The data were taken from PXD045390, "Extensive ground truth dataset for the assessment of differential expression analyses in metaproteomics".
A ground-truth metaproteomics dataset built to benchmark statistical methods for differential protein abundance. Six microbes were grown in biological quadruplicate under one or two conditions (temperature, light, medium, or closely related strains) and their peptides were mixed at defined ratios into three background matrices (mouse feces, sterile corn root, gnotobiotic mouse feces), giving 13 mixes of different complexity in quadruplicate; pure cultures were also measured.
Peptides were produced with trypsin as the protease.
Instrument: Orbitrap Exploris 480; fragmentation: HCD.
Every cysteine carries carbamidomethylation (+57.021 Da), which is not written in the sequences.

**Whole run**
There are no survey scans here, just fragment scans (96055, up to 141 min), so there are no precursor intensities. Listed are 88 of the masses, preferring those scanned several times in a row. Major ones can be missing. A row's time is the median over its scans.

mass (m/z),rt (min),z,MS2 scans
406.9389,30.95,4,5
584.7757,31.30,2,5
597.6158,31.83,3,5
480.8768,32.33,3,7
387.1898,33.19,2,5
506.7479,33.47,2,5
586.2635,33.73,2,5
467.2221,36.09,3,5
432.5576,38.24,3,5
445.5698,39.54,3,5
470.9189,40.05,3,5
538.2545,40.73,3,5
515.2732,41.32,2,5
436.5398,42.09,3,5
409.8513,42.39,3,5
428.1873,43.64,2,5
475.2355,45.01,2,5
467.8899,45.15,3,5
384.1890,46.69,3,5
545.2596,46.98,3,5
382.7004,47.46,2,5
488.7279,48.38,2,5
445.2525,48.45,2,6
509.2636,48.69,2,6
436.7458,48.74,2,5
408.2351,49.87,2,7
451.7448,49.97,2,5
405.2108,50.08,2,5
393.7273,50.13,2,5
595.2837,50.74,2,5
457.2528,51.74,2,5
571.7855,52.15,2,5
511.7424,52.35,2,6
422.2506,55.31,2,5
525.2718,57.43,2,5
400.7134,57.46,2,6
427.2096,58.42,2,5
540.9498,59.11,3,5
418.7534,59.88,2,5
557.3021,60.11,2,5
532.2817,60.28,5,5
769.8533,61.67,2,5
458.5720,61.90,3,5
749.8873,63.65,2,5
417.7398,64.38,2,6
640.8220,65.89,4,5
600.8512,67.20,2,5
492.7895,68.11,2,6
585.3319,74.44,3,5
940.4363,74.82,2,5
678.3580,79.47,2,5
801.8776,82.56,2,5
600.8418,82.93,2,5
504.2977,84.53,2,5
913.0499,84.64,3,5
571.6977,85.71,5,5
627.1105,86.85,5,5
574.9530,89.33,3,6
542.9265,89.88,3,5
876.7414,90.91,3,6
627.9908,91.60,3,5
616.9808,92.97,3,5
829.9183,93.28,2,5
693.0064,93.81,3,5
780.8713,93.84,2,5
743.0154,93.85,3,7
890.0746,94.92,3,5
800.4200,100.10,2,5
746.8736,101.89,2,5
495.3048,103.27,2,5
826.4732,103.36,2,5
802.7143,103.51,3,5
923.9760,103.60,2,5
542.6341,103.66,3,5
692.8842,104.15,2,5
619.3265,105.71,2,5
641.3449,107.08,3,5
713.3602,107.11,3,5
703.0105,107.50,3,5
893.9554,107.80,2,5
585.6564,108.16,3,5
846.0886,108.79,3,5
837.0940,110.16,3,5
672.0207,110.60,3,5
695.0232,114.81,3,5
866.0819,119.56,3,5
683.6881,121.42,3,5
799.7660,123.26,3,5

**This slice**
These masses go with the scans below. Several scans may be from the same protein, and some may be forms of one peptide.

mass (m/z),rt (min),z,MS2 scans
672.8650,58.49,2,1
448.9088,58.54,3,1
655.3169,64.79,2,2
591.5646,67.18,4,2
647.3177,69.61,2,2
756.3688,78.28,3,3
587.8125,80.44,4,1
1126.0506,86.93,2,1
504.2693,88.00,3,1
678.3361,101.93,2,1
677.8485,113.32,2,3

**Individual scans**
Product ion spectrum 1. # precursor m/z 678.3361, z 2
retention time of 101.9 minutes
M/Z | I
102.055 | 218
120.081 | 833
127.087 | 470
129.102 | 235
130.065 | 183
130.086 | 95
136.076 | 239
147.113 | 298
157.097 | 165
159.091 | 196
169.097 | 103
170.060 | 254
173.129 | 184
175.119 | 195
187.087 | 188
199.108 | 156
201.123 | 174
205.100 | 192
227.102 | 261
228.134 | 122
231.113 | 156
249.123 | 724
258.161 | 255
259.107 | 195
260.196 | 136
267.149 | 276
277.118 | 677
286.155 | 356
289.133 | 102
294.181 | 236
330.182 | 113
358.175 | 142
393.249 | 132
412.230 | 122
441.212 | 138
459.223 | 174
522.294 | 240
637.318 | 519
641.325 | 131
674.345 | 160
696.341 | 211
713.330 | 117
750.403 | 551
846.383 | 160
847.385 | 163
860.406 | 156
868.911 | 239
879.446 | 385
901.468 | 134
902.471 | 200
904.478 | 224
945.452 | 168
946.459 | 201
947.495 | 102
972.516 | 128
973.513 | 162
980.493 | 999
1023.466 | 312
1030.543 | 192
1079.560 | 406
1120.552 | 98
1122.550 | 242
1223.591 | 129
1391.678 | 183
Fragment annotation: y(1) at 147.11; y(2) at 294.18; y(3) at 393.25; y(4) at 522.29; y(5) at 637.32; y(6) at 750.40; y(7) at 879.45; y(8) at 980.49; y(9) at 1079.56; b(2) at 277.12; y(1)-H2O at 129.10; y(1)-NH3 at 130.09; b(2)-H2O at 259.11; b(3)-H2O at 358.18; b(4)-H2O at 459.22; a(1) at 102.06; a(2) at 249.12; int VT-CO at 173.13; int VT at 201.12; imm F at 120.08
Best match: EFVTELN[+0.9840]EVFK [firm]
From: Large ribosomal subunit protein uL10 (rplJ, Q1MIF1, Rhizobium johnstonii)

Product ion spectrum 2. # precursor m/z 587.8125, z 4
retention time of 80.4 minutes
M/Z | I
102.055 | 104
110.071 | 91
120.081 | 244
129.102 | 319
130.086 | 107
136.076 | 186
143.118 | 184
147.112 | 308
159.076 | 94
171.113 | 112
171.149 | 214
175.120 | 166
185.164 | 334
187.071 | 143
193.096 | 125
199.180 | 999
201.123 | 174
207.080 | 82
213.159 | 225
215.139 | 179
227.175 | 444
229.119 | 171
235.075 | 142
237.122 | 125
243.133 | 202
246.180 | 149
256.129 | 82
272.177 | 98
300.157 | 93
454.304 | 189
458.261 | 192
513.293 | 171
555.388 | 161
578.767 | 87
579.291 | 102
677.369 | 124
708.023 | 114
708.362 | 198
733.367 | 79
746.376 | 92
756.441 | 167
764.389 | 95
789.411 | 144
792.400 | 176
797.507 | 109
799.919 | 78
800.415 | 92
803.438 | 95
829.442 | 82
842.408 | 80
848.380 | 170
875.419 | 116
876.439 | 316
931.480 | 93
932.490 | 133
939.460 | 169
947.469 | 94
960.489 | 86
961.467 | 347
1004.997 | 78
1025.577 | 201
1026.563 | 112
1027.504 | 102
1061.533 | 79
Fragment annotation: y(1) at 147.11; y(2) at 246.18; y(5) at 555.39; y(9) at 1025.58; y(9)++ at 513.29; y(14)++ at 764.39; y(15)++ at 799.92; y(16)+++ at 579.29; y(18)++ at 947.47; y(19)++ at 1005.00; y(20)++ at 1061.53; y(20)+++ at 708.02; b(2) at 227.18; y(1)-H2O at 129.10; y(1)-NH3 at 130.09; b(8)-H2O at 803.44; a(2) at 199.18; int IDA at 300.16; imm H at 110.07; y(20)+++ iso1 at 708.36; y(15)++ iso1 at 800.42
Best match: ILIDASHAN[+0.9840]SGKDPMNQPLVVK [fair]; ILIDASHANSGKDPMN[+0.9840]QPLVVK [speculative]
The doubt is over which residue is modified.
From: Phospho-2-dehydro-3-deoxyheptonate aldolase (aroG, Q1MFU8, Rhizobium johnstonii), if the peptide is right

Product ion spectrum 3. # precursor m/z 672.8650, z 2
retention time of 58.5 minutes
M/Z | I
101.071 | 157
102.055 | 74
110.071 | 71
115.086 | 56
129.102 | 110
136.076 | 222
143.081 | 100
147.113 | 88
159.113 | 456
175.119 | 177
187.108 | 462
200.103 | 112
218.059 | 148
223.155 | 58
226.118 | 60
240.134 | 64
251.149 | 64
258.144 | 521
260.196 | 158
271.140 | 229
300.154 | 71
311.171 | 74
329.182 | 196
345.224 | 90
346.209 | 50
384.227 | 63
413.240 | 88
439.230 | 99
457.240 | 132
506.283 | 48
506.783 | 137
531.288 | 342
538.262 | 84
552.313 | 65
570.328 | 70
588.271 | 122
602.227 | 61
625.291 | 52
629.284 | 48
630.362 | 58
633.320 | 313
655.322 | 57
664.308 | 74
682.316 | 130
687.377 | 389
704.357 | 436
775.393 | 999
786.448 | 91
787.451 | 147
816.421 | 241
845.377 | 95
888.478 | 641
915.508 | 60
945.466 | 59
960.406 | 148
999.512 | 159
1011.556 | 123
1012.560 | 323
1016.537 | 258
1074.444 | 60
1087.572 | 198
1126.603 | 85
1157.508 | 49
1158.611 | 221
Fragment annotation: y(1) at 147.11; y(2) at 260.20; y(6) at 633.32; y(7) at 704.36; y(8) at 775.39; y(9) at 888.48; y(10) at 1016.54; y(11) at 1087.57; y(12) at 1158.61; b(2) at 187.11; b(3) at 258.14; b(4) at 329.18; b(5) at 457.24; b(6) at 570.33; y(1)-H2O at 129.10; y(10)-NH3 at 999.51; b(3)-H2O at 240.13; b(4)-H2O at 311.17; b(5)-H2O at 439.23; b(6)-H2O at 552.31; a(2) at 159.11; int AA-CO at 115.09; int AA at 143.08; int AQ at 200.10; int AAQ at 271.14; int AAQI at 384.23; imm Q at 101.07
Best match: SVAAQIAAGNSDIK [good]
From: Phospho-2-dehydro-3-deoxyheptonate aldolase (aroG, Q1MFU8, Rhizobium johnstonii)
Probable co-eluting peptide: HIDTASGYDNEEGVGEGIR [z=3] - y(1) at 175.12; b(2) at 251.15; y(3) at 345.22; y(5) at 531.29; b(5) at 538.26; b(6) at 625.29; b(7) at 682.32; y(7) at 687.38; y(8) at 816.42; b(8) at 845.38; y(9) at 945.47; b(9) at 960.41; b(10) at 1074.44

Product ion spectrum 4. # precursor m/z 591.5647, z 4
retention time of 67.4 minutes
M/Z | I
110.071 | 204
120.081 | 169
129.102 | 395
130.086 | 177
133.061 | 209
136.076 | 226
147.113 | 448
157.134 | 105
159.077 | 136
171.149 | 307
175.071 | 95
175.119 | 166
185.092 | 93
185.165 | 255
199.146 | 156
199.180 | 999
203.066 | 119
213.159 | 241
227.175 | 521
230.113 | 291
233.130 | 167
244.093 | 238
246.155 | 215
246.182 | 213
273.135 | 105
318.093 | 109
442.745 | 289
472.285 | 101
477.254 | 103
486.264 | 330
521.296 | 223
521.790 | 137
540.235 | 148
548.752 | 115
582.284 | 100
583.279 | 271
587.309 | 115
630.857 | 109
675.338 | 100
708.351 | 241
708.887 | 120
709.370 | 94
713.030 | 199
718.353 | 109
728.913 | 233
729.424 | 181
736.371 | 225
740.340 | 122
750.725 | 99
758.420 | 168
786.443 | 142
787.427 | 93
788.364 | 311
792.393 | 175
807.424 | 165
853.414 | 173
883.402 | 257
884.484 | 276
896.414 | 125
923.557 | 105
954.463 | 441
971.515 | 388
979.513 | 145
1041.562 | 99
Fragment annotation: y(1) at 147.11; y(2) at 246.18; y(9) at 1041.56; y(9)++ at 521.30; y(15)++ at 807.42; y(19)+++ at 675.34; y(20)+++ at 713.03; y(21)+++ at 750.73; b(2) at 227.18; y(1)-H2O at 129.10; y(1)-NH3 at 130.09; b(17)-NH3++ at 896.41; a(2) at 199.18; p-NH3++++ at 587.31; imm H at 110.07
Best match: ILIDASHANSGKDPM[+15.9949]NQPLVVK [good]
From: Phospho-2-dehydro-3-deoxyheptonate aldolase (aroG, Q1MFU8, Rhizobium johnstonii)
Probable co-eluting peptide: LVSPTVDPVTR [z=2] - y(1) at 175.12; b(2) at 213.16; y(4) at 472.29; y(7) at 787.43; y(8) at 884.48; y(9) at 971.52

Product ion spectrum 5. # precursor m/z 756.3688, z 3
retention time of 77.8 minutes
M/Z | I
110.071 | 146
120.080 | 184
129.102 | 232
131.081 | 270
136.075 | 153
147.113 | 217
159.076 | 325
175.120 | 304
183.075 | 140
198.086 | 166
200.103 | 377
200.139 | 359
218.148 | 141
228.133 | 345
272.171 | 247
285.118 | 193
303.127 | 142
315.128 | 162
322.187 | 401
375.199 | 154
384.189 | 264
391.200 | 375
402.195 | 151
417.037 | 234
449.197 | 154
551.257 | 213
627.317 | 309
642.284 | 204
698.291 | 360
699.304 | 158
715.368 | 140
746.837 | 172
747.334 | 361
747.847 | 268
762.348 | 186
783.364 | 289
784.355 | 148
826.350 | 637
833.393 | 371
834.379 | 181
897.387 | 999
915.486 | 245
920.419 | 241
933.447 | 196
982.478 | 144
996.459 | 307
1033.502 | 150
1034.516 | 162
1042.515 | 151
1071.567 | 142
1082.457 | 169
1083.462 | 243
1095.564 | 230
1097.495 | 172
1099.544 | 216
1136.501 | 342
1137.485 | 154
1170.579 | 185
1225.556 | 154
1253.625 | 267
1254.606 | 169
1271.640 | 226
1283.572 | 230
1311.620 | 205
Fragment annotation: y(1) at 175.12; y(2) at 322.19; y(4) at 551.26; y(5) at 698.29; y(6) at 826.35; y(7) at 897.39; y(7)++ at 449.20; y(8) at 996.46; y(9) at 1097.50; y(11) at 1225.56; y(15)++ at 834.38; y(17)++ at 933.45; b(2) at 159.08; b(4) at 303.13; b(5) at 402.20; b(11) at 1042.52; b(12) at 1099.54; b(13) at 1170.58; b(14) at 1271.64; y(6)-CH4SO at 762.35; y(9)-CH4SO at 1033.50; b(3)-H2O at 198.09; b(4)-H2O at 285.12; b(5)-H2O at 384.19; b(14)-H2O at 1253.63; b(14)-H2O++ at 627.32; a(2) at 131.08; int AQ at 200.10; imm H at 110.07; imm F at 120.08; imm Y at 136.08
Best match: ASGSVVVAHYAGATVAQM[+15.9949]NDFR [firm]
From: Large ribosomal subunit protein uL10 (rplJ, Q1MIF1, Rhizobium johnstonii)

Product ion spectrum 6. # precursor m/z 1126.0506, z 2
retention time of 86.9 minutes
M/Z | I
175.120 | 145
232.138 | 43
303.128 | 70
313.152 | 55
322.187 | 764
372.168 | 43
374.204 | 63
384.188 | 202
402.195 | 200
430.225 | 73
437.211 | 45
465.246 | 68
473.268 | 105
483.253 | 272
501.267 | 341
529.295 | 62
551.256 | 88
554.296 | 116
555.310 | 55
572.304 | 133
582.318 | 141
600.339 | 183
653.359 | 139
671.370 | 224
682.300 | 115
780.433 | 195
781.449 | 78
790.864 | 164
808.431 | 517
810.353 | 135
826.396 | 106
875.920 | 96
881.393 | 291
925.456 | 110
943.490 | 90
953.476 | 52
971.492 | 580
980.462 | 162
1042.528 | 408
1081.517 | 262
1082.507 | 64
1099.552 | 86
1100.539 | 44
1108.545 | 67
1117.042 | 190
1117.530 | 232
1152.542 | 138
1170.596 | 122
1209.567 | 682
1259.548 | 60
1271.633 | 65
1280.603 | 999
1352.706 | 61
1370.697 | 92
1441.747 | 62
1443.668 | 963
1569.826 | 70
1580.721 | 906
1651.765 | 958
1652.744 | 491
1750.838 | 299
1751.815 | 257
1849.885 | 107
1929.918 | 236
Against scan 5, this peptide measures about 16.00 Da lighter. Recurring here: that scan's b(5), b(11), b(12), b(13), b(14), y(1), y(2) and y(4). Moved by the same mass: that scan's y(5) to 682.30, y(6) to 810.35, y(7) to 881.39, y(8) to 980.46, y(9) to 1081.52.
Fragment annotation: y(1) at 175.12; y(2) at 322.19; y(3) at 437.21; y(4) at 551.26; y(5) at 682.30; y(6) at 810.35; y(7) at 881.39; y(8) at 980.46; y(9) at 1081.52; y(10) at 1152.54; y(11) at 1209.57; y(12) at 1280.60; y(13) at 1443.67; y(14) at 1580.72; y(14)++ at 790.86; y(15) at 1651.77; y(15)++ at 826.40; y(16) at 1750.84; y(16)++ at 875.92; y(17) at 1849.89; y(17)++ at 925.46; b(4) at 303.13; b(5) at 402.20; b(6) at 501.27; b(7) at 600.34; b(8) at 671.37; b(9) at 808.43; b(10) at 971.49; b(11) at 1042.53; b(12) at 1099.55; b(13) at 1170.60; b(14) at 1271.63; b(15) at 1370.70; b(16) at 1441.75; b(17) at 1569.83; b(20) at 1929.92; b(5)-H2O at 384.19; b(6)-H2O at 483.25; b(7)-H2O at 582.32; b(8)-H2O at 653.36; b(10)-H2O at 953.48; b(15)-H2O at 1352.71; a(5) at 374.20; a(6) at 473.27; a(9) at 780.43; p-H2O++ at 1117.04; p-NH3++ at 1117.53; int AHY at 372.17
Best match: ASGSVVVAHYAGATVAQMNDFR [firm]
From: Large ribosomal subunit protein uL10 (rplJ, Q1MIF1, Rhizobium johnstonii)

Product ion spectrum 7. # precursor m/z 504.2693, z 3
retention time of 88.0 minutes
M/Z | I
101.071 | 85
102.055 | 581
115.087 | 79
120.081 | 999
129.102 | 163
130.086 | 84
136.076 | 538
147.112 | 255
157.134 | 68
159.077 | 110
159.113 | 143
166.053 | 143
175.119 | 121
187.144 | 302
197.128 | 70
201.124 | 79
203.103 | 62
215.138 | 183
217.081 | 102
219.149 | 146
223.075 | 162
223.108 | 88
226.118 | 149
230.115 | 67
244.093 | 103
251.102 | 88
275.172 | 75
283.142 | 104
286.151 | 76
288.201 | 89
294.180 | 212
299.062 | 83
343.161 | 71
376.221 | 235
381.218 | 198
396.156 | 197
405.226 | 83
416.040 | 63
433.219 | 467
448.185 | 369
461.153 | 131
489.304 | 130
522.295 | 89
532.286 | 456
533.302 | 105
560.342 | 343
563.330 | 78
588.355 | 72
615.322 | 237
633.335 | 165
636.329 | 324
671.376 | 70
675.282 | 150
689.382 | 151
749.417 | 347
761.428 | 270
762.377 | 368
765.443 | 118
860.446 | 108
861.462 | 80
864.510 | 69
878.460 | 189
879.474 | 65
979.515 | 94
Against scan 1, the neutral mass is about 155.13 Da heavier. Recurring here: scan 1's y(1), y(2) and y(4).
Fragment annotation: y(1) at 147.11; y(2) at 294.18; y(3)++ at 197.13; y(4) at 522.30; y(5) at 636.33; y(6) at 749.42; y(7) at 878.46; y(8) at 979.52; b(2) at 286.15; b(3) at 433.22; b(4) at 532.29; b(5) at 633.34; b(6) at 762.38; y(1)-H2O at 129.10; y(1)-NH3 at 130.09; y(3)-NH3 at 376.22; y(7)-H2O at 860.45; b(5)-H2O at 615.32; a(3) at 405.23; int VT at 201.12; int NE at 244.09; int NEV at 343.16; imm E at 102.06; imm F at 120.08
Best match: REFVTELNEVFK [firm]
From: Large ribosomal subunit protein uL10 (rplJ, Q1MIF1, Rhizobium johnstonii)
Probable co-eluting peptide: TLTDEDFEALTQK [z=3] - b(2) at 215.14; y(2) at 275.17; y(4) at 489.30; y(5) at 560.34; b(6) at 675.28; y(6) at 689.38

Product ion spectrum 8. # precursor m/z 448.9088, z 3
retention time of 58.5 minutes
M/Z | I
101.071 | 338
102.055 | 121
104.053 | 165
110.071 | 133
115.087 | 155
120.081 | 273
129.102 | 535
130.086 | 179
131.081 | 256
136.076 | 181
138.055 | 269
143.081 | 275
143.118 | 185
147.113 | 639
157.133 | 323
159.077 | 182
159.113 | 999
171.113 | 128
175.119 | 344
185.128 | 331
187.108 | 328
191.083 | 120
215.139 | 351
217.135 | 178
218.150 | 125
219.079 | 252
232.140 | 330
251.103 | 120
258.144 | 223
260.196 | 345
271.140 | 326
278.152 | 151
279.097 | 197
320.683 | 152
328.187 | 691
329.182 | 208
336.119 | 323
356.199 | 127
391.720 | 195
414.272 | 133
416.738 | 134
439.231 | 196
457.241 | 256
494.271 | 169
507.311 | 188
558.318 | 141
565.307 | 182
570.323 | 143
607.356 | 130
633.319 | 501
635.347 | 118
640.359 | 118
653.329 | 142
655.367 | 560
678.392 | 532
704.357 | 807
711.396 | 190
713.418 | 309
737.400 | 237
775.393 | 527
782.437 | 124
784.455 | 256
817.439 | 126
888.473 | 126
The same neutral mass as scan 3, at another charge and at about the same time. The peaks in common include scan 3's b(5), b(6), y(1), y(2), y(6), y(7), y(8) and y(9).
Fragment annotation: y(1) at 147.11; y(2) at 260.20; y(6) at 633.32; y(7) at 704.36; y(8) at 775.39; y(9) at 888.47; b(2) at 187.11; b(3) at 258.14; b(4) at 329.18; b(5) at 457.24; b(6) at 570.32; y(1)-H2O at 129.10; y(1)-NH3 at 130.09; b(5)-H2O at 439.23; a(2) at 159.11; int AAQ at 271.14; imm Q at 101.07
Best match: SVAAQIAAGNSDIK [firm]
From: Phospho-2-dehydro-3-deoxyheptonate aldolase (aroG, Q1MFU8, Rhizobium johnstonii)

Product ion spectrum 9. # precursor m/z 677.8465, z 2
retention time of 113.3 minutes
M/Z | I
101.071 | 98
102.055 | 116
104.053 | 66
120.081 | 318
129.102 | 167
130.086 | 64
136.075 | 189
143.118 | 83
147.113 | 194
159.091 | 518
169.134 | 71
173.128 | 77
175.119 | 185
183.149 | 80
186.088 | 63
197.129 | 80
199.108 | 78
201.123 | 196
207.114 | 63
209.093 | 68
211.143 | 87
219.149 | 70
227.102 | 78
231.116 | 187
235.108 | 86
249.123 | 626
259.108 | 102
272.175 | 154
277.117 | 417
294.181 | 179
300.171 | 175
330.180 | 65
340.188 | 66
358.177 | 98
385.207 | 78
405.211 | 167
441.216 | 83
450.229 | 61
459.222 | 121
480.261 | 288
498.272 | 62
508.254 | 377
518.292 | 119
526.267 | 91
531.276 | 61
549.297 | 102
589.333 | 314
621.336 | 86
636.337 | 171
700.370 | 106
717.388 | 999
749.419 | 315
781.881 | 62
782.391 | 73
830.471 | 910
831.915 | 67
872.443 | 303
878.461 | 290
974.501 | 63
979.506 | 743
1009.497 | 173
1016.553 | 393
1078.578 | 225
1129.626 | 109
Against scan 1, the neutral mass is about 0.98 Da lighter. Shared peaks include that scan's b(2), y(1) and y(2). Shifted by that mass: that scan's y(5) to 636.34, y(6) to 749.42, y(7) to 878.46, y(8) to 979.51, y(9) to 1078.58.
Fragment annotation: y(1) at 147.11; y(2) at 294.18; y(5) at 636.34; y(6) at 749.42; y(7) at 878.46; y(8) at 979.51; y(9) at 1078.58; b(2) at 277.12; y(1)-H2O at 129.10; y(1)-NH3 at 130.09; y(9)-NH3++ at 531.28; b(2)-H2O at 259.11; b(3)-H2O at 358.18; b(4)-H2O at 459.22; a(1) at 102.06; a(2) at 249.12; imm F at 120.08
Best match: EFVTELNEVFK [firm]
From: Large ribosomal subunit protein uL10 (rplJ, Q1MIF1, Rhizobium johnstonii)
Probable co-eluting peptide: EPLWIQAITER [z=2] - y(1) at 175.12; b(2) at 227.10; b(3) at 340.19; y(3) at 405.21; y(4) at 518.29; b(4) at 526.27; y(5) at 589.33; y(6) at 717.39; y(7) at 830.47; y(8) at 1016.55

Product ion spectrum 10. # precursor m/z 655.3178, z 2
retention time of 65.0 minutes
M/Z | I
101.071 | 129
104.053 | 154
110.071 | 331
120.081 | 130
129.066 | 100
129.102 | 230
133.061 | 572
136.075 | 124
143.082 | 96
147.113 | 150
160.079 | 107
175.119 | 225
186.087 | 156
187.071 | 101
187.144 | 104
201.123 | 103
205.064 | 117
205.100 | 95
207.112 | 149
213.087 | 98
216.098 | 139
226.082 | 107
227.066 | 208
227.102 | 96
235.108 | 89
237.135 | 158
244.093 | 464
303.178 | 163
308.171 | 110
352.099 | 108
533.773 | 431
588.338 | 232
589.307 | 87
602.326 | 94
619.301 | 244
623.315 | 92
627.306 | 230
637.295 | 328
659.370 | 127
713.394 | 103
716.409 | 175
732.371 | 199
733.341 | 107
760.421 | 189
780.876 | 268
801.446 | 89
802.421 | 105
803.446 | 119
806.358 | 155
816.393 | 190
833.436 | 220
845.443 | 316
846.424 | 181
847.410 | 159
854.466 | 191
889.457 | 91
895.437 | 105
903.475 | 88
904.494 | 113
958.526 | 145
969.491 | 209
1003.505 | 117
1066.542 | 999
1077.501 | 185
Fragment annotation: y(1) at 175.12; y(3) at 303.18; y(7) at 716.41; y(8) at 845.44; y(9) at 958.53; b(2) at 205.06; b(3) at 352.10; p-CH4SO++ at 623.32; imm M at 104.05
Best match: GM[+15.9949]M[+15.9949]IESNLVAGR [good]
From: Phospho-2-dehydro-3-deoxyheptonate aldolase (aroG, Q1MFU8, Rhizobium johnstonii)

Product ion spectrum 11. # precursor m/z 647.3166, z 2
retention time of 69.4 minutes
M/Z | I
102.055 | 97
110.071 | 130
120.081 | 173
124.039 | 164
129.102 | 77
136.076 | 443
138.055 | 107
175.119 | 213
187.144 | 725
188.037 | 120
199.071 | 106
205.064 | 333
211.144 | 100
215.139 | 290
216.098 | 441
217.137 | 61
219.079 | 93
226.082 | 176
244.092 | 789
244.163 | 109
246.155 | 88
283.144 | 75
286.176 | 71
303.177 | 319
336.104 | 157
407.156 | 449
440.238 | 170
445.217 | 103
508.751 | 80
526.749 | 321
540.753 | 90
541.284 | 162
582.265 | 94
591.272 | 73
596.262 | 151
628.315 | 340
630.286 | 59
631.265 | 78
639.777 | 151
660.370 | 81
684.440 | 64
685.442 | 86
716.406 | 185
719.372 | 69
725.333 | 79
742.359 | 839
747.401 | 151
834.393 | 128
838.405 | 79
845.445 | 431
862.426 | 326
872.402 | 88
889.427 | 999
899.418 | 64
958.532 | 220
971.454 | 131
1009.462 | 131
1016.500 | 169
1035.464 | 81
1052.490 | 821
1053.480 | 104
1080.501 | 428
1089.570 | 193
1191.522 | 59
Relative to scan 10, this peptide measures about 16.00 Da lighter. Shared peaks include scan 10's b(2), y(1), y(3), y(7), y(8) and y(9). Shifted by that mass: scan 10's b(3) to 336.10.
Fragment annotation: y(1) at 175.12; y(3) at 303.18; y(7) at 716.41; y(8) at 845.45; y(9) at 958.53; y(10) at 1089.57; b(2) at 205.06; b(3) at 336.10; imm E at 102.06
Best match: GM[+15.9949]MIESNLVAGR [good]
From: Phospho-2-dehydro-3-deoxyheptonate aldolase (aroG, Q1MFU8, Rhizobium johnstonii)

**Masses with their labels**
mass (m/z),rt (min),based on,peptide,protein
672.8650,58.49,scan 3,SVAAQIAAGNSDIK,aroG
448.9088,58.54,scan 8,SVAAQIAAGNSDIK,aroG
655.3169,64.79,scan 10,GM[+15.9949]M[+15.9949]IESNLVAGR,aroG
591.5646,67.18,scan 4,ILIDASHANSGKDPM[+15.9949]NQPLVVK,aroG
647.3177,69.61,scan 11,GM[+15.9949]MIESNLVAGR,aroG
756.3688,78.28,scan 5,ASGSVVVAHYAGATVAQM[+15.9949]NDFR,rplJ
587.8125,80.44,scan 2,ILIDASHAN[+0.9840]SGKDPMNQPLVVK (uncertain),"aroG, if the peptide is right"
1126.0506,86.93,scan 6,ASGSVVVAHYAGATVAQMNDFR,rplJ
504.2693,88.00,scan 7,REFVTELNEVFK,rplJ
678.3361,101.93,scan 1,EFVTELN[+0.9840]EVFK,rplJ
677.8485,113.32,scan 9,EFVTELNEVFK,rplJ

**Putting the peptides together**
- Scans 1, 5, 6, 7 and 9: 3 peptides of Large ribosomal subunit protein uL10 (rplJ, Q1MIF1, Rhizobium johnstonii). These scans cover residues 7-40 of its 172 residues.
- Scans 3, 4, 8, 10 and 11: 3 peptides of Phospho-2-dehydro-3-deoxyheptonate aldolase (aroG, Q1MFU8, Rhizobium johnstonii). These scans cover residues 262-309 of its 353 residues. Scan 2 may belong here too.